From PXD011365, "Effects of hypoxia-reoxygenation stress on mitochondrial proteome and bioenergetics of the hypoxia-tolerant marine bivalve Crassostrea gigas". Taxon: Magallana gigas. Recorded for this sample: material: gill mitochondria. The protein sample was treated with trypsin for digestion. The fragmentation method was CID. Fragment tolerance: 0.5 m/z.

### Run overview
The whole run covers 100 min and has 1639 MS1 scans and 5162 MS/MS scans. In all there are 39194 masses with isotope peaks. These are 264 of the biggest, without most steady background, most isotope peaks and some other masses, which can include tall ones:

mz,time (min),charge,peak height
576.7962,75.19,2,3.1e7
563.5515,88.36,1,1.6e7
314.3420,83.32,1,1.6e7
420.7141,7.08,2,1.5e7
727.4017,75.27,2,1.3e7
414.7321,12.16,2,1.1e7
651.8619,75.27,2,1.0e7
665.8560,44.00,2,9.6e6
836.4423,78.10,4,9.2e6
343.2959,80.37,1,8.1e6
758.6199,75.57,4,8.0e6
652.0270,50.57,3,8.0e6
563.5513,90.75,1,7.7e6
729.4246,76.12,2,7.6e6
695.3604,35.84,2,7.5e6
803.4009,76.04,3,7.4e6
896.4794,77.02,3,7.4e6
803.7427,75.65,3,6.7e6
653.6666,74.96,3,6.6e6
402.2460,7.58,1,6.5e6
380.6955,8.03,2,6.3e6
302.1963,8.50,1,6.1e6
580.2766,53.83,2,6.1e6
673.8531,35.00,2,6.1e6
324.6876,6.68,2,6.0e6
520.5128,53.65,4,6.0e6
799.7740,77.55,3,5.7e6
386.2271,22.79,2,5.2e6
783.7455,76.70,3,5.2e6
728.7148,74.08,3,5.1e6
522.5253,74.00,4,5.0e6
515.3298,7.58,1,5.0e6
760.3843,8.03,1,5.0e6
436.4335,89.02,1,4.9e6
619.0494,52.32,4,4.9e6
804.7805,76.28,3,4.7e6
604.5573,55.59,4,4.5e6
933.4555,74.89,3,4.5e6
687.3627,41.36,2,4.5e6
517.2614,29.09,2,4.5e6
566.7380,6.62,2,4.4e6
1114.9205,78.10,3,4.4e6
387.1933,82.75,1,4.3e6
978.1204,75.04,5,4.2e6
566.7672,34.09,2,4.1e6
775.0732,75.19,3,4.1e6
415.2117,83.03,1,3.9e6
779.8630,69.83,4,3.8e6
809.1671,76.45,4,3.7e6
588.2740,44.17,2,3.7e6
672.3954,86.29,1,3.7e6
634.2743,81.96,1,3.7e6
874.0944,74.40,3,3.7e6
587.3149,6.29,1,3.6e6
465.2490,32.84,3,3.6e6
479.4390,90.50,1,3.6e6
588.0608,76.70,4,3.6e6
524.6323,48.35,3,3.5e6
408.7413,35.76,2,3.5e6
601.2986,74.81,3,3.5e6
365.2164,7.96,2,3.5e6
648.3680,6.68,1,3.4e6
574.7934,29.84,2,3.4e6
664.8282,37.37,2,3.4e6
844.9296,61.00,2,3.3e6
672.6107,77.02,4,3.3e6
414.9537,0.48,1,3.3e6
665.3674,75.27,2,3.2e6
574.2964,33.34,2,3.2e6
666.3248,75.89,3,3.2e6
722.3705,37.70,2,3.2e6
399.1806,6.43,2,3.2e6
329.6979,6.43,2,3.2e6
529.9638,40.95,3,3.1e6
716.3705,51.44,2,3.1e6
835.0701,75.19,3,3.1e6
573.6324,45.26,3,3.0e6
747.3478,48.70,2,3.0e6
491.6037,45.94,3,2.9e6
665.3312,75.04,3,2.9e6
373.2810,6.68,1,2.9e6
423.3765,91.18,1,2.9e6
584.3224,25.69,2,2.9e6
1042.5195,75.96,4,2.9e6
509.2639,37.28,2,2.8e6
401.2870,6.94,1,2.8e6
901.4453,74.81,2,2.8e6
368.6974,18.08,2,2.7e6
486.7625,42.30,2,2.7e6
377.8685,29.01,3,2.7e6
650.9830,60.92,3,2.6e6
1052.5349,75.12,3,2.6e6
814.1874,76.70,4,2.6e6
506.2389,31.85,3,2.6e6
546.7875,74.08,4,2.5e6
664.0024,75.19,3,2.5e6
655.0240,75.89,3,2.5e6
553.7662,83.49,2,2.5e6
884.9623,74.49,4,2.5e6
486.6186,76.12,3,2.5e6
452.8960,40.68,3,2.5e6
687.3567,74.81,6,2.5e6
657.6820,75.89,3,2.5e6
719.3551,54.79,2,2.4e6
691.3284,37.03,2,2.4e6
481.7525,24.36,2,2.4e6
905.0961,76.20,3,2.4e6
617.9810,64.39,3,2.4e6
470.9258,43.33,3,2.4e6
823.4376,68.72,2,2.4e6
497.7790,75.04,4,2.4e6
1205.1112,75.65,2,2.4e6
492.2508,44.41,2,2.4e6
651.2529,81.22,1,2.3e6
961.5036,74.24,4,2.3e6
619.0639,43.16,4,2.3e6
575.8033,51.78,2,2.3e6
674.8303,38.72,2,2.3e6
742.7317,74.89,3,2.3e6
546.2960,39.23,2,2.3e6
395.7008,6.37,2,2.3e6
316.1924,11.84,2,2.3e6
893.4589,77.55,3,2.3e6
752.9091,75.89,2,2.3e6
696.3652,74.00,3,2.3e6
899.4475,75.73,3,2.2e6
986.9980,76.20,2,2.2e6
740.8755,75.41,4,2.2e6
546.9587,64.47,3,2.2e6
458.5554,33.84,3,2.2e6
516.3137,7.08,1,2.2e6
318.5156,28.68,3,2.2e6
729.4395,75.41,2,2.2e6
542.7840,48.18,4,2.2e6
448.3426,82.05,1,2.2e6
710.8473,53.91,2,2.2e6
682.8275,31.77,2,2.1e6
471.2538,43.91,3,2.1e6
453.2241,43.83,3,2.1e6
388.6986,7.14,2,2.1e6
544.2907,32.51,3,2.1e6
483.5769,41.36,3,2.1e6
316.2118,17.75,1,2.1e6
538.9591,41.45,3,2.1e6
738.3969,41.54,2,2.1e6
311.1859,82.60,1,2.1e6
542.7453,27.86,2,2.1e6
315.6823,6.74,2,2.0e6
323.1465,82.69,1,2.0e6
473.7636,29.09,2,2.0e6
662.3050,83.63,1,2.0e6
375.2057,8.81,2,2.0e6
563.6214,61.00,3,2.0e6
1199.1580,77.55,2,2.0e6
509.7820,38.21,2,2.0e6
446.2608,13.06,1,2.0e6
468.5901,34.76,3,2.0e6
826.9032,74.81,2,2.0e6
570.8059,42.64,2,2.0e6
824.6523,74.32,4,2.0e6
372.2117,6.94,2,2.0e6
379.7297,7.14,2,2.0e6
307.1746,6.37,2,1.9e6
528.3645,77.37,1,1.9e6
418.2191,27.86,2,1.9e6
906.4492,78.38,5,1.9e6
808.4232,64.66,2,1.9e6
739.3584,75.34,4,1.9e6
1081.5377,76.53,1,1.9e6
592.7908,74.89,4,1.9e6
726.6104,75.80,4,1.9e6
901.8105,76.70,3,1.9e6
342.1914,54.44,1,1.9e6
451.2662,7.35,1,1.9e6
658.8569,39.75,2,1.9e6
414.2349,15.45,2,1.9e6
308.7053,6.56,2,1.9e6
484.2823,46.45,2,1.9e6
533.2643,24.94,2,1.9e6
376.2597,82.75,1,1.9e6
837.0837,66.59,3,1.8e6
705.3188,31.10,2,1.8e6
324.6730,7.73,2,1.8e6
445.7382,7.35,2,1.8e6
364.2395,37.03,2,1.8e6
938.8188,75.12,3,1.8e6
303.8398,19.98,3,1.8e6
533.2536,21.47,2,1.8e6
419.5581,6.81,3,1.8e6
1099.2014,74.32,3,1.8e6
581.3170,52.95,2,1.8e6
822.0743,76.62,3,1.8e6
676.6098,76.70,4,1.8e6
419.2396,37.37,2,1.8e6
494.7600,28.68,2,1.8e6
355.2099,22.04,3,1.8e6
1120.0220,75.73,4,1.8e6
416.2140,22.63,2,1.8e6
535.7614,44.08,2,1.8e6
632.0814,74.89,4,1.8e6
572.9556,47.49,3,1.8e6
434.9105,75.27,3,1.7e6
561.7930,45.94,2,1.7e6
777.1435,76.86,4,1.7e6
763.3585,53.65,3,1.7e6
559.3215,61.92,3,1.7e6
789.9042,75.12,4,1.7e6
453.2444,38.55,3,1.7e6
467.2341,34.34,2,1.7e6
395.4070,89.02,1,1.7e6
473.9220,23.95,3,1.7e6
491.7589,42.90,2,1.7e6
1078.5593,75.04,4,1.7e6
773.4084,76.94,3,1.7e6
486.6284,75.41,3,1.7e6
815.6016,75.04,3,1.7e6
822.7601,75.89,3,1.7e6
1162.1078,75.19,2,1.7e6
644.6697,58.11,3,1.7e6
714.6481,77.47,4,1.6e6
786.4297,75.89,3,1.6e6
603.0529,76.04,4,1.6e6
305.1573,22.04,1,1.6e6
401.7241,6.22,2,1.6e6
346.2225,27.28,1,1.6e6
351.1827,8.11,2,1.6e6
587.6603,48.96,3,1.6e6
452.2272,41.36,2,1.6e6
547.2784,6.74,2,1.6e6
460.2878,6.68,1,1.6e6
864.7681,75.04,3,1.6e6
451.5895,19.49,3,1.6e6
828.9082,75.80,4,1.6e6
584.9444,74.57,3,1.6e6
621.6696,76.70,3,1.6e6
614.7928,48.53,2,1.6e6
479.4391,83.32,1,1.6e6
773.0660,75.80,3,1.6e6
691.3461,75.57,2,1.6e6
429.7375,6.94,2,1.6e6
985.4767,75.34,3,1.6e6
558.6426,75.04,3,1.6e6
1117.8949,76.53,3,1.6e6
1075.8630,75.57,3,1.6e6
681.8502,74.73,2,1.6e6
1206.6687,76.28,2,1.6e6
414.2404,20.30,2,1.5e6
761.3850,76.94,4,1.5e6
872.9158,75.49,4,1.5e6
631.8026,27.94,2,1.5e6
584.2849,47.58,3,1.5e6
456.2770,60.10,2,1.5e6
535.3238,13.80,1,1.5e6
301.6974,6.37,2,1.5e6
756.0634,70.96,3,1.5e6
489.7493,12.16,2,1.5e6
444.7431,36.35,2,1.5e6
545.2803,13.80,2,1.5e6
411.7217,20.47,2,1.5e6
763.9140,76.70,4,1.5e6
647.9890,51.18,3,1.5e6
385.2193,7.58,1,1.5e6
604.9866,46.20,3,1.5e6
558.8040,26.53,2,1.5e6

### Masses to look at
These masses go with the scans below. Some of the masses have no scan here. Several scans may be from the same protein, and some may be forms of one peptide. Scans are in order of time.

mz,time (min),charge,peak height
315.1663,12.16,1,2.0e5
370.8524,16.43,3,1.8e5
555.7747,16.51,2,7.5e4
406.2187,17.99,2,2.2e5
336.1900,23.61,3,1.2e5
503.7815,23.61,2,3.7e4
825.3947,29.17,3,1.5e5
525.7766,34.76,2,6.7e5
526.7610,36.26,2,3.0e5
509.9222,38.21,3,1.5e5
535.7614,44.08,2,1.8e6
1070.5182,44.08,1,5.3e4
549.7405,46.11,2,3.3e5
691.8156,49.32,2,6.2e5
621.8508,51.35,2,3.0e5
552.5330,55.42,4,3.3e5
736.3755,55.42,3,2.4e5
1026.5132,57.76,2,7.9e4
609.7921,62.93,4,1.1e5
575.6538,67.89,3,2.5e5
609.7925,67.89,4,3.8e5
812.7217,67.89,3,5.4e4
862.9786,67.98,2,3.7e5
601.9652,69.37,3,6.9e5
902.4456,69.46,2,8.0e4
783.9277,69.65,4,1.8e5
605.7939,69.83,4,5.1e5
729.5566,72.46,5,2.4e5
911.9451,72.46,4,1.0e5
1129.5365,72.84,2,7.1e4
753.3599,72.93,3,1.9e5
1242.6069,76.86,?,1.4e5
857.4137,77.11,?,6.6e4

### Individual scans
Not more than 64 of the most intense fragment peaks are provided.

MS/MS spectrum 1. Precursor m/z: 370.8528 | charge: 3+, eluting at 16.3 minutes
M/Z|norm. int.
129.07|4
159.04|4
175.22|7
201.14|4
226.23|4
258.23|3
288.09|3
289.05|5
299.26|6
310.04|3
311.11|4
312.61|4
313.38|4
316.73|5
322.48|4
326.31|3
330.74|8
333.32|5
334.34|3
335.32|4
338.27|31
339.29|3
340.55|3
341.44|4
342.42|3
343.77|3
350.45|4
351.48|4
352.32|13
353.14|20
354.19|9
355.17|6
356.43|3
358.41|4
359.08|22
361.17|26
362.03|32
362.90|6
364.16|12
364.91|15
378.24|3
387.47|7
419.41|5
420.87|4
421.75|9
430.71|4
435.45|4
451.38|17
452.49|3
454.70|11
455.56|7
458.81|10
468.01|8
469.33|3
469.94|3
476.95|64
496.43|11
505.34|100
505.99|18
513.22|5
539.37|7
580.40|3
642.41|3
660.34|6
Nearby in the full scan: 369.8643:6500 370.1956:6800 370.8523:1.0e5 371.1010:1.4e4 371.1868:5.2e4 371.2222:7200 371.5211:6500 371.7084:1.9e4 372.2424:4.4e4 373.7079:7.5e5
Identified fragments: 175.22 y1 +R | 338.27 y2 +Y | 451.38 y3 +L | 580.40 y4 +E | 476.95 y7^2 +DKE | 505.34 y8^2 +G | 660.34 b6 | 330.74 b6^2 | 496.43 y8-H2O^2 | 364.91 parent-H2O^3 | 452.49 y3 13C
Proposed sequence: TGDKEELYR (99%)
Source protein: Receptor protein-tyrosine kinase (A0A8W8I5B9, Magallana gigas)

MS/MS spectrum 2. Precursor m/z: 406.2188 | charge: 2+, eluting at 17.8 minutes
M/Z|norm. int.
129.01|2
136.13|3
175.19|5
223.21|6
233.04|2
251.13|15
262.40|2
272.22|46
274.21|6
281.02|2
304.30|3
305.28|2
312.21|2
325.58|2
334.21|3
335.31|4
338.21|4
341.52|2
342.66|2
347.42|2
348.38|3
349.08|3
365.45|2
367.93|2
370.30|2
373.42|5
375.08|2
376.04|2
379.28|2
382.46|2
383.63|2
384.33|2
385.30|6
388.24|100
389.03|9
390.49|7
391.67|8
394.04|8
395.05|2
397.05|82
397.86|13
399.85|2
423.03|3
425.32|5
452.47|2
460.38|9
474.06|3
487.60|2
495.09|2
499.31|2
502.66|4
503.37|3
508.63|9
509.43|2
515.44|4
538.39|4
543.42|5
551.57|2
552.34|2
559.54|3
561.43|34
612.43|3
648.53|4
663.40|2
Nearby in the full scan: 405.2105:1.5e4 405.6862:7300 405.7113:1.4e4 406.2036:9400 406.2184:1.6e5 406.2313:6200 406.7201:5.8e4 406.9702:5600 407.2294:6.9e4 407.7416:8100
Identified fragments: no assignments
Proposed sequence: unknown

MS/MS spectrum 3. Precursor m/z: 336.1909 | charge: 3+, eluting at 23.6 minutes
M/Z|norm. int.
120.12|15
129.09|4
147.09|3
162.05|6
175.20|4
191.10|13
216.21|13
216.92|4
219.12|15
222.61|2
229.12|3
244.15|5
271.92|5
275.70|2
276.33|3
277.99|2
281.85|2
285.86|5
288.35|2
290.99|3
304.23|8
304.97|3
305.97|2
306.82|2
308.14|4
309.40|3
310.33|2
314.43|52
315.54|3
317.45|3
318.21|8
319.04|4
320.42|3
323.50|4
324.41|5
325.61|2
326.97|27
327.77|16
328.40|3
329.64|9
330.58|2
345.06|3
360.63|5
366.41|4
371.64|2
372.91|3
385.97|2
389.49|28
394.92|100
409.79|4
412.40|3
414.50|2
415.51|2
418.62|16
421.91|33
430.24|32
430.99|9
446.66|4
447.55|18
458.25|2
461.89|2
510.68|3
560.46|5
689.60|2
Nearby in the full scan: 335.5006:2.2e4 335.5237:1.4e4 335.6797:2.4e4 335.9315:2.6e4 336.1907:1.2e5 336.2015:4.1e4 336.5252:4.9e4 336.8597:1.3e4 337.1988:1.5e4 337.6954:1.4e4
Identified fragments: 147.09 y1 +K | 216.21 y4^2 +GKV | 560.46 y5 +E | 394.92 y7^2 +VE | 430.24 y8^2 +A | 219.12 b2 +FA | 318.21 b3 +V | 430.99 b8^2 | 191.10 a2 | 120.12 imm F
Proposed sequence: FAVEEGKVK (99%)
Source protein: Neural-cadherin (CGI_10008293, K1QYV9, Magallana gigas)

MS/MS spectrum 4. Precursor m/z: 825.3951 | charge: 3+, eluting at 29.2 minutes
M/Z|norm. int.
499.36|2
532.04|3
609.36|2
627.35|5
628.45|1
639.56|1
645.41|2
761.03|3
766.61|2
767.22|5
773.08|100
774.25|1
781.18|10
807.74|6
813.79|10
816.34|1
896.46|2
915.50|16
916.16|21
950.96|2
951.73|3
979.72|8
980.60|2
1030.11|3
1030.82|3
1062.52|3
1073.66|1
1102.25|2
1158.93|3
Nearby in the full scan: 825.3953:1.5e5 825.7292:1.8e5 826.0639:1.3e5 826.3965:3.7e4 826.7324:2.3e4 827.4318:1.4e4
Identified fragments: 1062.52 y10 | 532.04 y10^2 | 781.18 y16^2 | 915.50 y19^2 +P(ox)GV | 950.96 y20^2 +A | 979.72 y21^2 +G | 1030.11 y22^2 +T | 1102.25 y24^2 +GS | 1158.93 y25^2 +P(ox) | 773.08 y25^3 | 627.35 b8-H2O | 628.45 b8-H2O 13C
Proposed sequence: GTP(ox)GSTGAP(ox)GVP(ox)GISGAP(ox)GQQGPP(ox)GHR (35%)
Source protein: Collagen alpha-1(IX) chain (CGI_10024583, K1RD06, Magallana gigas), if the peptide is right

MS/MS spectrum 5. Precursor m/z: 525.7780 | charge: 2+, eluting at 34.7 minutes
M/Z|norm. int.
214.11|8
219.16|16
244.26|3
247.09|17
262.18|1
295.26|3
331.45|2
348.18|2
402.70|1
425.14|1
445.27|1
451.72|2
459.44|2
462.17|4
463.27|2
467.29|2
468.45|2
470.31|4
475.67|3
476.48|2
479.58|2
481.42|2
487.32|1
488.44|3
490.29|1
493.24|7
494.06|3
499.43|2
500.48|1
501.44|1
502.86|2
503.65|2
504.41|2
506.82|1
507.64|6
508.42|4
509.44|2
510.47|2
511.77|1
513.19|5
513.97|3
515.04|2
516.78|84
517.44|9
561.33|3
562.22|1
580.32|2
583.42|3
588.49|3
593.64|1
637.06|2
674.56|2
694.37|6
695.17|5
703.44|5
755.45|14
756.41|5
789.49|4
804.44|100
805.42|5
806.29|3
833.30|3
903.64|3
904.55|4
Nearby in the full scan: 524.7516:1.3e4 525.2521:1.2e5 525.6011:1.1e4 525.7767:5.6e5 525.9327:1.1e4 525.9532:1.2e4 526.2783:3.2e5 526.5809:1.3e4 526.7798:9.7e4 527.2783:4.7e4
Identified fragments: 331.45 y3 +LAK | 588.49 y5 +EQ | 804.44 y7 +TD | 903.64 y8 +V | 247.09 b2 +FV | 348.18 b3 +T | 833.30 b7 | 904.55 b8 +A | 219.16 a2 | 516.78 parent-H2O^2
Proposed sequence: FVTDEQLAK (99%)
Source protein: Fibrillin-2 (A0A8W8N519, Magallana gigas)

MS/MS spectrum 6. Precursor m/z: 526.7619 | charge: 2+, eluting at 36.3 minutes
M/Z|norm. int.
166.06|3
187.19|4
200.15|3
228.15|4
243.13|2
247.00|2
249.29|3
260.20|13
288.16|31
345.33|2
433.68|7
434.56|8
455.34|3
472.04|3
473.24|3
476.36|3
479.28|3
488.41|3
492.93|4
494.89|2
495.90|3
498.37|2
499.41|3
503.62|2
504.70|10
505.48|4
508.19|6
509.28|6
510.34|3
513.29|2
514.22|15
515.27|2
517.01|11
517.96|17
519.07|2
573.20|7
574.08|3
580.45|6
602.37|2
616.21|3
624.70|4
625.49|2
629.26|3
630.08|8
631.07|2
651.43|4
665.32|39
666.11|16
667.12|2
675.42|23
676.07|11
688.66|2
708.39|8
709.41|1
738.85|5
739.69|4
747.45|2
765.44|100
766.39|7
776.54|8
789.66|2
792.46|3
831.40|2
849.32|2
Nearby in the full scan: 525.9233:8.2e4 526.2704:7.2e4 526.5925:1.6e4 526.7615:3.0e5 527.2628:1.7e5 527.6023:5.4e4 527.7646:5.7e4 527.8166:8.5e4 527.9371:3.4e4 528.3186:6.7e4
Identified fragments: 479.28 y4 | 580.45 y5 +T | 651.43 y6 +A | 708.39 y7 +G | 765.44 y8 +G | 288.16 b2 +TW | 849.32 b8 | 187.19 y2-NH3 | 747.45 y8-H2O | 455.34 b5-H2O | 831.40 b8-H2O | 260.20 a2 | 517.96 parent-H2O^2 | 709.41 y7 13C | 766.39 y8 13C
Proposed sequence: TWGGATFQGK (99%)
Source protein: Fibrillin-2 (A0A8W8N519, Magallana gigas)

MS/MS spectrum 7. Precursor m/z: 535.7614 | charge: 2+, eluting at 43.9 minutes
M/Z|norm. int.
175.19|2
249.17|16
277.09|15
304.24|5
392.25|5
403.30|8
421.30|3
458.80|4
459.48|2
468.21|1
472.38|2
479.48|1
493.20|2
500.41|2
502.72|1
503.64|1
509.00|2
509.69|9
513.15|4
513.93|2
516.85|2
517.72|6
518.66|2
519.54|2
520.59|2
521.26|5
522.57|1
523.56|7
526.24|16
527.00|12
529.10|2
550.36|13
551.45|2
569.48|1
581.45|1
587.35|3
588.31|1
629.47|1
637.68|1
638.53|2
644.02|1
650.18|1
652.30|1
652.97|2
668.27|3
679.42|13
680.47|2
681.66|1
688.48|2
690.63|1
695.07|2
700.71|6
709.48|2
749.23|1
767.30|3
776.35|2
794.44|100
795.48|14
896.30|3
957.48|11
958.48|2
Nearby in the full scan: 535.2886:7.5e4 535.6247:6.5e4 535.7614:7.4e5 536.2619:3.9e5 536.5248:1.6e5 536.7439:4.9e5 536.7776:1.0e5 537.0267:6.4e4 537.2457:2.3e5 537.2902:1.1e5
Identified fragments: 304.24 y2 +ER | 403.30 y3 +V | 550.36 y4 +F | 679.42 y5 +E | 794.44 y6 +D | 957.48 y7 +Y | 277.09 b2 +IY | 392.25 b3 +D | 521.26 b4 +E | 668.27 b5 +F | 767.30 b6 +V | 249.17 a2 | 493.20 a4 | 551.45 y4 13C | 680.47 y5 13C | 795.48 y6 13C | 958.48 y7 13C
Proposed sequence: IYDEFVER (99%)
Source protein: aldehyde dehydrogenase (NAD(+)) (CGI_10012671, K1QNT7, Magallana gigas)

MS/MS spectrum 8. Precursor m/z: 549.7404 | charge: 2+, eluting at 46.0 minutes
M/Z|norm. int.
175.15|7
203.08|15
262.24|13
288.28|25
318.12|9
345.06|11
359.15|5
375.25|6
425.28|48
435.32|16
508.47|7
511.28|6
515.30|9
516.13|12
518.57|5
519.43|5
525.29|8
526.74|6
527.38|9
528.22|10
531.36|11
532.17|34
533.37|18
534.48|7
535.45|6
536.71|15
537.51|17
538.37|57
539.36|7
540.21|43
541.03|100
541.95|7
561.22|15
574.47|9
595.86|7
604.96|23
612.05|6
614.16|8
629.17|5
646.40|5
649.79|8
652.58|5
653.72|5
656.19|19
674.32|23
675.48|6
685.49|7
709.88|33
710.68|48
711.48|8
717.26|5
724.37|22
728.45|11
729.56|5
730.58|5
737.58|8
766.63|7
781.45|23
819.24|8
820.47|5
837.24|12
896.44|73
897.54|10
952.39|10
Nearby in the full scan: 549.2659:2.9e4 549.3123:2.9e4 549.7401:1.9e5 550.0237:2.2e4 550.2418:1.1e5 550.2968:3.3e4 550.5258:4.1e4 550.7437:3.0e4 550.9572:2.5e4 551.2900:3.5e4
Identified fragments: 262.24 y2 +DK | 425.28 y3 +Y | 538.37 y4 +I | 724.37 y5 +W | 781.45 y6 +G | 896.44 y7 +D | 203.08 b2 +SD | 318.12 b3 +D | 375.25 b4 +G | 561.22 b5 +W | 674.32 b6 +I | 837.24 b7 +Y | 952.39 b8 +D | 175.15 a2 | 646.40 a6 | 541.03 parent-H2O^2 | 539.36 y4 13C | 675.48 b6 13C | 897.54 y7 13C
Proposed sequence: SDDGWIYDK (99%)
Source protein: Fibrillin-2 (A0A8W8N519, Magallana gigas)

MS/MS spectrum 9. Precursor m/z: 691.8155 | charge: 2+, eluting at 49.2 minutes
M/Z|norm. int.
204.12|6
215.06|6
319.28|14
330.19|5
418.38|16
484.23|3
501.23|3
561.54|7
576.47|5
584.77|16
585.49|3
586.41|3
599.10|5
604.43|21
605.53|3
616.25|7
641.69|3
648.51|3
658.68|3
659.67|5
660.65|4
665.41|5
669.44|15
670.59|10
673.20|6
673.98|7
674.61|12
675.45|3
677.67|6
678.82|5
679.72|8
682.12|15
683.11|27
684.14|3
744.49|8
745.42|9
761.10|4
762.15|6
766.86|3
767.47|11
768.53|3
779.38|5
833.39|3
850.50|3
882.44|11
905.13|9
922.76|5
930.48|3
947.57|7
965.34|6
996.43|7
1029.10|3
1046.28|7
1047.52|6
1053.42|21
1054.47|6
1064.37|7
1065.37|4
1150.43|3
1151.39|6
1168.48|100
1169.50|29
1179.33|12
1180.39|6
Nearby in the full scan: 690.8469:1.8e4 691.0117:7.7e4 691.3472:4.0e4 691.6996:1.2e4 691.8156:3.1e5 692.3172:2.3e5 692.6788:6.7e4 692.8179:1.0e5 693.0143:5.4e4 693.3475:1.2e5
Identified fragments: 204.12 y2 +GK | 319.28 y3 +D | 418.38 y4 +V | 604.43 y5 +W | 767.47 y6 +Y | 882.44 y7 +D | 996.43 y8 +N | 1053.42 y9 +G | 1168.48 y10 +D | 584.77 y10^2 | 215.06 b2 +TL | 330.19 b3 +D | 501.23 b5 +GN | 616.25 b6 +D | 779.38 b7 +Y | 965.34 b8 +W | 1064.37 b9 +V | 1179.33 b10 +D | 1150.43 y10-H2O | 484.23 b5-NH3 | 683.11 parent-H2O^2 | 605.53 y5 13C | 768.53 y6 13C | 1054.47 y9 13C | 1065.37 b9 13C | 1169.50 y10 13C | 1180.39 b10 13C
Proposed sequence: TLDGNDYWVDGK (99%)
Source protein: Fibrillin-2 (A0A8W8N519, Magallana gigas)

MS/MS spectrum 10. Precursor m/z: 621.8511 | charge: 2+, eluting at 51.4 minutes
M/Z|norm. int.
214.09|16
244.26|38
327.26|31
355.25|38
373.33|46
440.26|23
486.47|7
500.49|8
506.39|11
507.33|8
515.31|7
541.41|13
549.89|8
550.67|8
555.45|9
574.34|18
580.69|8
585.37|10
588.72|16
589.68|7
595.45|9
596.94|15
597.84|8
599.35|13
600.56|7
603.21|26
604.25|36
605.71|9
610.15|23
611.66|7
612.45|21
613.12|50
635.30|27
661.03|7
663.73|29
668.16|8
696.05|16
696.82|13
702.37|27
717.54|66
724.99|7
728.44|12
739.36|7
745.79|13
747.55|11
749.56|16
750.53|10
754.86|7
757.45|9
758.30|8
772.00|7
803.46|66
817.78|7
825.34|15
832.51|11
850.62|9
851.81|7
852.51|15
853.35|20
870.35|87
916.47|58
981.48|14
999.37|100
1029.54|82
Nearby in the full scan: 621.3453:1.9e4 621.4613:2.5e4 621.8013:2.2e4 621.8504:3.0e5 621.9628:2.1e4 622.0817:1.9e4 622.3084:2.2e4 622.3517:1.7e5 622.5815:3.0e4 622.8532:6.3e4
Identified fragments: 244.26 y2 +PK | 373.33 y3 +E | 486.47 y4 +L | 702.37 y6 +SE | 803.46 y7 +T | 916.47 y8 +L | 1029.54 y9 +L | 515.31 y9^2 | 214.09 b2 +NV | 327.26 b3 +L | 440.26 b4 +L | 541.41 b5 +T | 757.45 b7 +SE | 870.35 b8 +L | 999.37 b9 +E | 739.36 b7-H2O | 852.51 b8-H2O | 853.35 b8-NH3 | 981.48 b9-H2O | 613.12 parent-H2O^2
Proposed sequence: NVLLTSELEPK (99%)
Source protein: Receptor protein-tyrosine kinase (A0A8W8I5B9, Magallana gigas)

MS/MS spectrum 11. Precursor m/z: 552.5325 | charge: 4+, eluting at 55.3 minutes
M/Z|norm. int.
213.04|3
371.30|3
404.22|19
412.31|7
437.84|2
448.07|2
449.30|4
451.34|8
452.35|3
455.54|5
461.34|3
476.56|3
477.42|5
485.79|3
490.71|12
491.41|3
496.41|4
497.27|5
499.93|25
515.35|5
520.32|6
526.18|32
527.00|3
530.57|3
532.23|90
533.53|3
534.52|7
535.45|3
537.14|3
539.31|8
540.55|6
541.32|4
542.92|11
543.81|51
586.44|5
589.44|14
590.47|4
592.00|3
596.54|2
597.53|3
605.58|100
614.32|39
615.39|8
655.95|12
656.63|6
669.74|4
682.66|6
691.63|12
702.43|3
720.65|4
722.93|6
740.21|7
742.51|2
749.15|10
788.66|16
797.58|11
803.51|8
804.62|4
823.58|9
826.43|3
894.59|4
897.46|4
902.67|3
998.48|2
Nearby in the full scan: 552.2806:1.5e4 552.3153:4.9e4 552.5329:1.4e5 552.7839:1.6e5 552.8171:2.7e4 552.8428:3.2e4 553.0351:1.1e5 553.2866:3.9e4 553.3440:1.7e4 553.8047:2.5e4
Identified fragments: 742.51 y6 | 404.22 y10^3 | 655.95 y11^2 +T | 691.63 y12^2 +A | 749.15 y13^2 +D | 797.58 y14^2 +P | 532.23 y14^3 | 451.34 b4 | 614.32 b5 +Y | 826.43 b7 +PD | 897.46 b8 +A | 998.48 b9 +T | 788.66 y14-H2O^2 | 526.18 y14-H2O^3 | 490.71 b9-H2O^2 | 499.93 b9^2 or y13^3 | 605.58 y10^2 or y5 | 452.35 b4 13C | 615.39 b5 13C
Proposed sequence: HSILYPDATPEQIHELTSR (99%)
Source protein: Fibrillin-2 (A0A8W8N519, Magallana gigas)

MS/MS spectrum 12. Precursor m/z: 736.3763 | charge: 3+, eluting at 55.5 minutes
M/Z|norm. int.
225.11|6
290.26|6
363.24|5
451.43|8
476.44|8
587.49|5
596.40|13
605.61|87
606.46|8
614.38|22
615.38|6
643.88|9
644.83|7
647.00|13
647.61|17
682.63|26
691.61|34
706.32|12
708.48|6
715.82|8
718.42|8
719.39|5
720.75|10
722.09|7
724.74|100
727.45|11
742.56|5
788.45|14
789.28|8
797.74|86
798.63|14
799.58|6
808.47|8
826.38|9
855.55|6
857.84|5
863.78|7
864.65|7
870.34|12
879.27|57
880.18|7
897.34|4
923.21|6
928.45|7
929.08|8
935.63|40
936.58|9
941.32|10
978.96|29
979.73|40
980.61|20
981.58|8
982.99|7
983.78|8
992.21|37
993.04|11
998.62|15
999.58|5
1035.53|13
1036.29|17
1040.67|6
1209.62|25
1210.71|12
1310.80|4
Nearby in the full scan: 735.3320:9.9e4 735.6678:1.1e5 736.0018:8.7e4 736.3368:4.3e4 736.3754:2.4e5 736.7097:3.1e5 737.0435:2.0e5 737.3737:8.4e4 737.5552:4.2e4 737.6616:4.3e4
The same neutral mass as scan 11, in a different charge state and at about the same time. Shared peaks include that scan's b4, b5, b7, b8, b9, y6, y12^2 and y14^2.
Identified fragments: 363.24 y3 +TSR | 476.44 y4 +L | 742.56 y6 +HE | 855.55 y7 +I | 1209.62 y10 +PEQ | 1310.80 y11 +T | 691.61 y12^2 +A | 797.74 y14^2 +PD | 879.27 y15^2 +Y | 935.63 y16^2 +L | 992.21 y17^2 +I | 1035.53 y18^2 +S | 225.11 b2 +HS | 451.43 b4 +IL | 614.38 b5 +Y | 826.38 b7 +PD | 897.34 b8 +A | 998.62 b9 +T | 923.21 b16^2 | 587.49 y5-H2O | 647.00 y11-H2O^2 | 682.63 y12-H2O^2 | 788.45 y14-H2O^2 | 808.47 b7-H2O | 596.40 b5-H2O or y10-H2O^2 | 605.61 y10^2 or y5 | 615.38 b5 13C | 999.58 b9 13C | 1210.71 y10 13C
Proposed sequence: HSILYPDATPEQIHELTSR (99%)
Source protein: Fibrillin-2 (A0A8W8N519, Magallana gigas)

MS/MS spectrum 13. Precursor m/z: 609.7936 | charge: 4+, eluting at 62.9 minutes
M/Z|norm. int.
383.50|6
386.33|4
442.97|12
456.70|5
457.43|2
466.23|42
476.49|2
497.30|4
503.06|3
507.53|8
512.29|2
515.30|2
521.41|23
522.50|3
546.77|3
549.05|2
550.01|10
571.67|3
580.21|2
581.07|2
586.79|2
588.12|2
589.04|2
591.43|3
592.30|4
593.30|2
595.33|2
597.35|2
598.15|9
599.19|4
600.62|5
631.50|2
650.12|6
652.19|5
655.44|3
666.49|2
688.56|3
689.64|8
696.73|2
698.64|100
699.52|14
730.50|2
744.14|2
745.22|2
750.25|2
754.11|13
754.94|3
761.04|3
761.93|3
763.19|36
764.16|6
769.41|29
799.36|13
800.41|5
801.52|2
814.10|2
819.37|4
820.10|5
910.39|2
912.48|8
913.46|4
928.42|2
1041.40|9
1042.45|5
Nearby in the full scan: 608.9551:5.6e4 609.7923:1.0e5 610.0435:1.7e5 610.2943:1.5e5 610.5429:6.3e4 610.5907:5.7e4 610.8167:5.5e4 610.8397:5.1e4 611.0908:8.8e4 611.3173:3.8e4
Identified fragments: 550.01 y9^2 | 698.64 y12^2 +PTV | 466.23 y12^3 | 763.19 y13^2 +E | 769.41 y20^3 | 652.19 b6 | 799.36 b7 +F | 912.48 b8 +I | 1041.40 b9 +E | 521.41 b9^2 | 754.11 y13-H2O^2 | 800.41 b7 13C | 913.46 b8 13C | 1042.45 b9 13C
Proposed sequence: MGDKGYFIEPTVFADVKDEM(ox)K (99%)
Source protein: aldehyde dehydrogenase (NAD(+)) (CGI_10012671, K1QNT7, Magallana gigas)

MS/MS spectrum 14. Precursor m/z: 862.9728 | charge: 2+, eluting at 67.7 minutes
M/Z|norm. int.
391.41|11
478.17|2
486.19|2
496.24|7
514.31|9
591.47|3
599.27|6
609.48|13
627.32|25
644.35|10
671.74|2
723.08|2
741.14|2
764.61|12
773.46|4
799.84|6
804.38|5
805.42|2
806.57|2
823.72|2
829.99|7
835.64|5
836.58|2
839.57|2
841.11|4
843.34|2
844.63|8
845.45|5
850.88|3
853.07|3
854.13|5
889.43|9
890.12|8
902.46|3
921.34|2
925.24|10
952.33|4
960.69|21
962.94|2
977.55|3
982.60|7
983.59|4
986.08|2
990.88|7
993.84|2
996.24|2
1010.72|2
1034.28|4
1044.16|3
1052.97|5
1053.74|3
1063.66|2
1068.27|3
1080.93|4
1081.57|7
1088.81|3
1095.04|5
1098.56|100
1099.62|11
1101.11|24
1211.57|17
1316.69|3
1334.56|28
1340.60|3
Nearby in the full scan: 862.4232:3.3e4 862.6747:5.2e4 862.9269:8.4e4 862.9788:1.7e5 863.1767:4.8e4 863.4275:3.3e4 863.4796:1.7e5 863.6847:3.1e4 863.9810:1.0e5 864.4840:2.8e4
Identified fragments: 391.41 y3 +PFK | 644.35 y6 +PGV | 773.46 y7 +E | 902.46 y8 +E | 1098.56 y10 +PV | 1211.57 y11 +I | 1340.60 y12 +E | 514.31 b5 | 627.32 b6 +I | 1334.56 b13 | 496.24 b5-H2O | 609.48 b6-H2O | 1316.69 b13-H2O | 486.19 a5 | 599.27 a6 | 1099.62 y10 13C
Proposed sequence: IGITEIPVEEPGVPFK (90%)
Source protein: Fibrillin-2 (A0A8W8N519, Magallana gigas)

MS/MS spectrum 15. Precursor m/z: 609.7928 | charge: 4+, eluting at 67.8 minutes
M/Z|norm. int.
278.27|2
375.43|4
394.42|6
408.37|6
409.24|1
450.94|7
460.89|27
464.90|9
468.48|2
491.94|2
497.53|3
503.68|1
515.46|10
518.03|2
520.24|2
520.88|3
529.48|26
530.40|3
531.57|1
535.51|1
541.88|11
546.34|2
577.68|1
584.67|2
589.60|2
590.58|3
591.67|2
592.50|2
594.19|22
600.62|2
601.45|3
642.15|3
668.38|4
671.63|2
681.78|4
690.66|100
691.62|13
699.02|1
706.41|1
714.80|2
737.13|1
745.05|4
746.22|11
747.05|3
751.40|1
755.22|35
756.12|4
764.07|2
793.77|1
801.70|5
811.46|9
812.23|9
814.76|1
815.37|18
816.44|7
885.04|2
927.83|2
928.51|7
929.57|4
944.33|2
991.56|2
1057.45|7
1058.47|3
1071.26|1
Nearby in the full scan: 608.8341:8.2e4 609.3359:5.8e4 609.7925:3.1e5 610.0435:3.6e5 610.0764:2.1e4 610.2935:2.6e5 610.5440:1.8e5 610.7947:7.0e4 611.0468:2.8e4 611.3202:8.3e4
Identified fragments: 278.27 y2 +MK | 375.43 y6^2 | 541.88 y9^2 +FAD | 642.15 y11^2 +TV | 690.66 y12^2 +P | 460.89 y12^3 | 755.22 y13^2 +E | 811.46 y14^2 +I | 668.38 b6 | 815.37 b7 +F | 408.37 b7^2 | 928.51 b8 +I | 464.90 b8^2 | 1057.45 b9 +E | 529.48 b9^2 | 746.22 y13-H2O^2 or y13-NH3^2 | 816.44 b7 13C | 929.57 b8 13C | 1058.47 b9 13C
Proposed sequence: M(ox)GDKGYFIEPTVFADVKDEMK (99%)
Source protein: aldehyde dehydrogenase (NAD(+)) (CGI_10012671, K1QNT7, Magallana gigas)

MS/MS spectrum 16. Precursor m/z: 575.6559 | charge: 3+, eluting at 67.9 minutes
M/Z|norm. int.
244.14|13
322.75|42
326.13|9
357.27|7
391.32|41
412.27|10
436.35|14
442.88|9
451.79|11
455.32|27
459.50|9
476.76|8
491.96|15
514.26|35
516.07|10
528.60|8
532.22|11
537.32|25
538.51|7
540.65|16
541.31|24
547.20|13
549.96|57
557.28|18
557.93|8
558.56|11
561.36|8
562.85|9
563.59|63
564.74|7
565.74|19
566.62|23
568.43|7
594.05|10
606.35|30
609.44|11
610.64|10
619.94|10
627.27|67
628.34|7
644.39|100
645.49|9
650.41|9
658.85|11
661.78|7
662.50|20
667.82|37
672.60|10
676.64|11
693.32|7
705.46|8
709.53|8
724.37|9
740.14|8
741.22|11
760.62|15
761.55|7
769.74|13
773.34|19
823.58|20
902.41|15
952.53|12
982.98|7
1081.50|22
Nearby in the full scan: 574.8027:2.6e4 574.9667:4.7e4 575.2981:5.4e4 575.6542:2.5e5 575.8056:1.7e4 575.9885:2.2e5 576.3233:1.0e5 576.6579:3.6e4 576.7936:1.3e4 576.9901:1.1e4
Same neutral mass as scan 14, in a different charge state and at about the same time. The peaks in common include scan 14's b5, b6, y3, y6, y7 and y8.
Identified fragments: 391.32 y3 +PFK | 547.20 y5 +GV | 644.39 y6 +P | 322.75 y6^2 | 773.34 y7 +E | 902.41 y8 +E | 451.79 y8^2 | 549.96 y10^2 +PV | 606.35 y11^2 +I | 514.26 b5 | 627.27 b6 +I | 724.37 b7 +P | 823.58 b8 +V | 412.27 b8^2 | 952.53 b9 +E | 476.76 b9^2 | 1081.50 b10 +E | 667.82 b13^2 +PGV | 661.78 y12-H2O^2 | 658.85 b13-H2O^2 | 357.27 a4 | 609.44 b12-H2O^2 or b6-H2O | 628.34 b6 13C | 645.49 y6 13C
Proposed sequence: IGITEIPVEEPGVPFK (99%)
Source protein: Fibrillin-2 (A0A8W8N519, Magallana gigas)

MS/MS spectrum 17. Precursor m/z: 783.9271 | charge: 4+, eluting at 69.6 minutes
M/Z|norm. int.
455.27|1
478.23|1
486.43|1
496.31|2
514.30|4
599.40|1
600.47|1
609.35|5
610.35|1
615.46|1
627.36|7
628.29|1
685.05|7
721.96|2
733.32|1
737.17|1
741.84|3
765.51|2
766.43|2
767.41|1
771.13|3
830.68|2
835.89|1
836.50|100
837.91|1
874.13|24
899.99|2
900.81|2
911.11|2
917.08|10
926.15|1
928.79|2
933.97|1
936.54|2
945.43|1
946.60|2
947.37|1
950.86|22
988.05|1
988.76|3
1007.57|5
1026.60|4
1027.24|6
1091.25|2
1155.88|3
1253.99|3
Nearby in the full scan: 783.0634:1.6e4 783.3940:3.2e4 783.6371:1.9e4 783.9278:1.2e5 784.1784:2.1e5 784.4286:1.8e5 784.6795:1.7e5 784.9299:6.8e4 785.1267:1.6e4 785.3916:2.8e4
Relative to scan 16, the neutral mass is about 1407.73 Da heavier. Shared peaks include that scan's b5 and b6. Shifted by that mass, divided by the ion's charge: that scan's y6^2 to 1026.60 (y19^2 here), y8^2 to 1155.88 (y21^2 here), y10^2 to 1253.99 (y23^2 here).
Identified fragments: 899.99 y16^2 | 1026.60 y19^2 +PGV | 685.05 y19^3 | 1155.88 y21^2 +EE | 1253.99 y23^2 +PV | 836.50 y23^3 | 874.13 y24^3 +I | 917.08 y25^3 +E | 950.86 y26^3 +T | 514.30 b5 | 627.36 b6 +I | 496.31 b5-H2O | 609.35 b6-H2O | 610.35 b6-H2O 13C | 628.29 b6 13C
Proposed sequence: IGITEIPVEEPGVPFKLTVTGQPDPEKNK (90%)
Source protein: Fibrillin-2 (A0A8W8N519, Magallana gigas)

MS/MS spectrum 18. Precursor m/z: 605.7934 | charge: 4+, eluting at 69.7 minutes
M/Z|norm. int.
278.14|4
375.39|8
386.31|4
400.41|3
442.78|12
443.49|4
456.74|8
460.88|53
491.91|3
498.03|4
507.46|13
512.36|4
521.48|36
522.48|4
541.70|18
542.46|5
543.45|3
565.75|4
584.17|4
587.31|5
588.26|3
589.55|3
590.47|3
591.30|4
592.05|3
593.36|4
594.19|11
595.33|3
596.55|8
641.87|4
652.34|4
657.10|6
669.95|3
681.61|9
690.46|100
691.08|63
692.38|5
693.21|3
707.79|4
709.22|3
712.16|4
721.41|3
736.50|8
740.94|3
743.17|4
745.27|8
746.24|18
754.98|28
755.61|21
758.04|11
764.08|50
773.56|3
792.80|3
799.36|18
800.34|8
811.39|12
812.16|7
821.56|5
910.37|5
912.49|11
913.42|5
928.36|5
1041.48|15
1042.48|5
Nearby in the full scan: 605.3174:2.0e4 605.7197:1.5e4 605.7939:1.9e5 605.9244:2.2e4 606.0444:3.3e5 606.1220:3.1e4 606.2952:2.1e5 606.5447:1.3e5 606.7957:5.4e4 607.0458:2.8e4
Relative to scan 15, the neutral mass is about 16.00 Da lighter. The peaks in common include that scan's y2, y11^2, y12^2, y12^3, y13^2 and y14^2. Shifted by that mass, divided by the ion's charge: that scan's b6 to 652.34, b7 to 799.36, b8 to 912.49, b9 to 1041.48, b9^2 to 521.48.
Identified fragments: 278.14 y2 +MK | 591.30 y10^2 | 641.87 y11^2 +T | 690.46 y12^2 +P | 460.88 y12^3 | 754.98 y13^2 +E | 811.39 y14^2 +I | 764.08 y20^3 | 652.34 b6 | 799.36 b7 +F | 912.49 b8 +I | 1041.48 b9 +E | 521.48 b9^2 | 669.95 b12^2 +PTV | 681.61 y12-H2O^2 | 541.70 y9^2 or y14^3 | 800.34 b7 13C | 913.42 b8 13C | 1042.48 b9 13C
Proposed sequence: MGDKGYFIEPTVFADVKDEMK (99%)
Source protein: aldehyde dehydrogenase (NAD(+)) (CGI_10012671, K1QNT7, Magallana gigas)

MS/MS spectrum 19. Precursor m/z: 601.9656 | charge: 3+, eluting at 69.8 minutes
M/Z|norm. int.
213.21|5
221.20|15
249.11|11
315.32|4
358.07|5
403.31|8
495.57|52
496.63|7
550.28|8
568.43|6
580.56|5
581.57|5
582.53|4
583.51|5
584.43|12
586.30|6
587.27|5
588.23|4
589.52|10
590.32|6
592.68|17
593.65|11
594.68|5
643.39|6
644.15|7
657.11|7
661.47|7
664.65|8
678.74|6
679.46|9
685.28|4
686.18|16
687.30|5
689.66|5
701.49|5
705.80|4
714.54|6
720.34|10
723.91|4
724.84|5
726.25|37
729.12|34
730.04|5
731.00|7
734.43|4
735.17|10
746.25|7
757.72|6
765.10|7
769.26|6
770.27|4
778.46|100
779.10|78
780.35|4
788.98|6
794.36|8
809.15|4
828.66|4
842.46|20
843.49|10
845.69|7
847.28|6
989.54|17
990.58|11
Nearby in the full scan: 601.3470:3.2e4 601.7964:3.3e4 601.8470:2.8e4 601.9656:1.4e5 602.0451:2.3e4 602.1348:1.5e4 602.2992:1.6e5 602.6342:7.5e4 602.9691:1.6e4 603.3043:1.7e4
Relative to scan 7, the neutral mass is about 733.37 Da heavier. Shared peaks include that scan's y3, y4, y5 and y6.
Identified fragments: 403.31 y3 +VER | 550.28 y4 +F | 679.46 y5 +E | 794.36 y6 +D | 664.65 y10^2 | 729.12 y11^2 +E | 778.46 y12^2 +V | 249.11 b2 +TF | 734.43 b6 | 701.49 b11^2 | 221.20 a2 | 720.34 y11-NH3^2 or y11-H2O^2
Proposed sequence: TFVEEKIYDEFVER (99%)
Source protein: aldehyde dehydrogenase (NAD(+)) (CGI_10012671, K1QNT7, Magallana gigas)

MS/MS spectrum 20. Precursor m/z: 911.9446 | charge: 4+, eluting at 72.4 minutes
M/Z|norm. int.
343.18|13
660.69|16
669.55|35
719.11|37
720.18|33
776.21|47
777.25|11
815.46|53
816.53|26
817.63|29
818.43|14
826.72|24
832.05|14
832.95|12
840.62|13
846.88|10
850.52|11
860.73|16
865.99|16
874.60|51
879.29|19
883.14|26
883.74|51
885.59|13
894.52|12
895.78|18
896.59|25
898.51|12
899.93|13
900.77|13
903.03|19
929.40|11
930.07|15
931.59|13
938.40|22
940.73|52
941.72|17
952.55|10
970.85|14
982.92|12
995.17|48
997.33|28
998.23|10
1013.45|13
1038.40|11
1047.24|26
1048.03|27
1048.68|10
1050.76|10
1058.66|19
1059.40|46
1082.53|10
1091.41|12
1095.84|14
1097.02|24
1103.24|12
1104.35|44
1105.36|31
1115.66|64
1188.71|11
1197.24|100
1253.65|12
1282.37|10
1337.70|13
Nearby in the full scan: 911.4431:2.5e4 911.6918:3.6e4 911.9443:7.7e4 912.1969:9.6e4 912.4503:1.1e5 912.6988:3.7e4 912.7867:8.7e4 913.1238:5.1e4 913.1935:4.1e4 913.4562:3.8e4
Identified fragments: 940.73 y18^2 | 997.33 y19^2 +N | 1047.24 y20^2 +V | 776.21 b13^2 | 883.14 b15^2 +VN | 938.40 b25^3 | 995.17 b27^3 +GN | 343.18 y3-NH3
Proposed sequence: GNWNSREEIHSQLVNAIQELYGTDGGNSVDNVK with an M+1 precursor (35%)
Source protein: EF-hand domain-containing protein (CGI_10028816, K1Q3T8, Magallana gigas), if the peptide is right

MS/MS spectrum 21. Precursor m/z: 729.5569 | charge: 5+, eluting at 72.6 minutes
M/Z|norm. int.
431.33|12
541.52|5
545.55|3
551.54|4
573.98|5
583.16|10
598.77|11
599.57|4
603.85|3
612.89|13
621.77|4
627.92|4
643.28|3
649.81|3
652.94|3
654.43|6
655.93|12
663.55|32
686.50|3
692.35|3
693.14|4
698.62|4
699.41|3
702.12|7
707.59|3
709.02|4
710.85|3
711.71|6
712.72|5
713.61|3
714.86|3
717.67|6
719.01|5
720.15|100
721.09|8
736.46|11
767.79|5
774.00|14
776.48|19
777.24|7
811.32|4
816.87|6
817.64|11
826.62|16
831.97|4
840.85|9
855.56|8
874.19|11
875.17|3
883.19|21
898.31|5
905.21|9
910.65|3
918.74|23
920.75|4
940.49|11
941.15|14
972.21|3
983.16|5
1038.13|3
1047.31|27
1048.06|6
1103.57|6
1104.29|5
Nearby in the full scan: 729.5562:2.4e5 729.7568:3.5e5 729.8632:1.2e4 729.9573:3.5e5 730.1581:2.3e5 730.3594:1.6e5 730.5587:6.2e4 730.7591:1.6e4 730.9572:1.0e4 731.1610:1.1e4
Identified fragments: 663.55 y13^2 | 905.21 y17^2 | 940.49 y18^2 +A | 1047.31 y20^2 +VN | 655.93 b11^2 | 776.48 b13^2 +QL | 883.19 b15^2 +VN | 918.74 b16^2 +A | 774.00 b20^3 | 720.15 b12^2 or y14^2
Proposed sequence: GNWNSREEIHSQLVNAIQELYGTDGGNSVDNVK (70%)
Source protein: EF-hand domain-containing protein (CGI_10028816, K1Q3T8, Magallana gigas), if the peptide is right

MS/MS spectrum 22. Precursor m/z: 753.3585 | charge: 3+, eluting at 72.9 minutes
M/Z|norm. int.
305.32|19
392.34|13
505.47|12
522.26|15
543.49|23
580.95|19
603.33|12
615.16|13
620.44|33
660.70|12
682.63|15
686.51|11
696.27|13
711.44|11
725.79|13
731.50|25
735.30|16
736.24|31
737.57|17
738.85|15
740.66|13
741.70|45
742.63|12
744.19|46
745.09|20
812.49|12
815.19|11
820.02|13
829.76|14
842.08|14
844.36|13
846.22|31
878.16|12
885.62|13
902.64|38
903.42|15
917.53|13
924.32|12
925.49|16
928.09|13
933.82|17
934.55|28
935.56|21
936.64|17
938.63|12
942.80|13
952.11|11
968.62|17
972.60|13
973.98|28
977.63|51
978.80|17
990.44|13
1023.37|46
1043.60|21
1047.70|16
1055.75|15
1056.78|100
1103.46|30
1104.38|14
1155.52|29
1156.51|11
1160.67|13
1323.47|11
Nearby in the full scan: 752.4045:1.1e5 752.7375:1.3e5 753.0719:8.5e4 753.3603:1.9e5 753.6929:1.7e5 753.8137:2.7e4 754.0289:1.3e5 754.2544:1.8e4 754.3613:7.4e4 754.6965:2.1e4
Identified fragments: 305.32 y3 +GTK | 392.34 y4 +S | 505.47 y5 +L | 620.44 y6 +D | 1155.52 y10 | 815.19 y15^2 | 990.44 b10 | 1103.46 b11 +I | 1160.67 b12 +G | 580.95 b12^2 | 1323.47 b13 +Y | 820.02 b15^2 +WE | 977.63 b18^2 +DLS | 1056.78 b20^2 +GT | 603.33 y6-NH3 | 917.53 y8-H2O | 543.49 b11-H2O^2 | 968.62 b18-H2O^2 | 1047.70 b20-H2O^2 | 1104.38 b11 13C | 1156.51 y10 13C
Proposed sequence: SPVFAQDGTSIGYWEDLSGTK (99%)
Source protein: Fibrillin-2 (A0A8W8N519, Magallana gigas)

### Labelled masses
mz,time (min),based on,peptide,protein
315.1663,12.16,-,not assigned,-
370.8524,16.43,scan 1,TGDKEELYR,Receptor protein-tyrosine kinase (A0A8W8I5B9)
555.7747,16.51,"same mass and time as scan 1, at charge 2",TGDKEELYR,Receptor protein-tyrosine kinase (A0A8W8I5B9)
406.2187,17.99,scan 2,not assigned,-
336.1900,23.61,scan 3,FAVEEGKVK,Neural-cadherin (K1QYV9)
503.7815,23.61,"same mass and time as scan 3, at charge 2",FAVEEGKVK,Neural-cadherin (K1QYV9)
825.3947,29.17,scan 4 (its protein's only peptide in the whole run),GTP(ox)GSTGAP(ox)GVP(ox)GISGAP(ox)GQQGPP(ox)GHR (only a guess),"Collagen alpha-1(IX) chain (K1RD06), if the peptide is right (rests on one peptide)"
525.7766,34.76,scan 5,FVTDEQLAK,Fibrillin-2 (A0A8W8N519)
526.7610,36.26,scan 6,TWGGATFQGK,Fibrillin-2 (A0A8W8N519)
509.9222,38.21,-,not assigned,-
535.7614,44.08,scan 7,IYDEFVER,aldehyde dehydrogenase (NAD(+)) (K1QNT7)
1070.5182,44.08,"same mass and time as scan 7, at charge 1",IYDEFVER,aldehyde dehydrogenase (NAD(+)) (K1QNT7)
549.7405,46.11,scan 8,SDDGWIYDK,Fibrillin-2 (A0A8W8N519)
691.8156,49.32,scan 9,TLDGNDYWVDGK,Fibrillin-2 (A0A8W8N519)
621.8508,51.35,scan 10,NVLLTSELEPK,Receptor protein-tyrosine kinase (A0A8W8I5B9)
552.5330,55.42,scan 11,HSILYPDATPEQIHELTSR,Fibrillin-2 (A0A8W8N519)
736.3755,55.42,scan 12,HSILYPDATPEQIHELTSR,Fibrillin-2 (A0A8W8N519)
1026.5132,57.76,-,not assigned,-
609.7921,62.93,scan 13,MGDKGYFIEPTVFADVKDEM(ox)K,aldehyde dehydrogenase (NAD(+)) (K1QNT7)
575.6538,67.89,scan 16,IGITEIPVEEPGVPFK,Fibrillin-2 (A0A8W8N519)
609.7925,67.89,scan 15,M(ox)GDKGYFIEPTVFADVKDEMK,aldehyde dehydrogenase (NAD(+)) (K1QNT7)
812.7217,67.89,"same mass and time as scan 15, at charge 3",M(ox)GDKGYFIEPTVFADVKDEMK,aldehyde dehydrogenase (NAD(+)) (K1QNT7)
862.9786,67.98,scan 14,IGITEIPVEEPGVPFK,Fibrillin-2 (A0A8W8N519)
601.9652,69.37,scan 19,TFVEEKIYDEFVER,aldehyde dehydrogenase (NAD(+)) (K1QNT7)
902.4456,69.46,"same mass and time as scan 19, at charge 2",TFVEEKIYDEFVER,aldehyde dehydrogenase (NAD(+)) (K1QNT7)
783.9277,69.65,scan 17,IGITEIPVEEPGVPFKLTVTGQPDPEKNK,Fibrillin-2 (A0A8W8N519)
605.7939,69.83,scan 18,MGDKGYFIEPTVFADVKDEMK,aldehyde dehydrogenase (NAD(+)) (K1QNT7)
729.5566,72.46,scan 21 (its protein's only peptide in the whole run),GNWNSREEIHSQLVNAIQELYGTDGGNSVDNVK (uncertain),"EF-hand domain-containing protein (K1Q3T8), if the peptide is right (rests on one peptide)"
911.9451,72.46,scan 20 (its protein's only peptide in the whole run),GNWNSREEIHSQLVNAIQELYGTDGGNSVDNVK with an M+1 precursor (only a guess),"EF-hand domain-containing protein (K1Q3T8), if the peptide is right (rests on one peptide)"
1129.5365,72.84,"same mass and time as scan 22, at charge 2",SPVFAQDGTSIGYWEDLSGTK,Fibrillin-2 (A0A8W8N519)
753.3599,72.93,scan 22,SPVFAQDGTSIGYWEDLSGTK,Fibrillin-2 (A0A8W8N519)
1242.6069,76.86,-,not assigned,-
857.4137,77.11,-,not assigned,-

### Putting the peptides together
- Scans 1 and 10: 2 peptides of Receptor protein-tyrosine kinase (A0A8W8I5B9, Magallana gigas). These scans cover residues 181-189 and 1044-1054 of its 1195 residues.
- Scans 5, 6, 8, 9, 11, 12, 14, 16, 17 and 22: 8 peptides of Fibrillin-2 (A0A8W8N519, Magallana gigas). These scans cover residues 330-341, 347-356, 704-712, 731-751, 990-998 and 1259-1306 of its 2717 residues.
- Scans 7, 13, 15, 18 and 19: 3 peptides of aldehyde dehydrogenase (NAD(+)) (CGI_10012671, K1QNT7, Magallana gigas). These scans cover residues 327-340 and 393-413 of its 519 residues.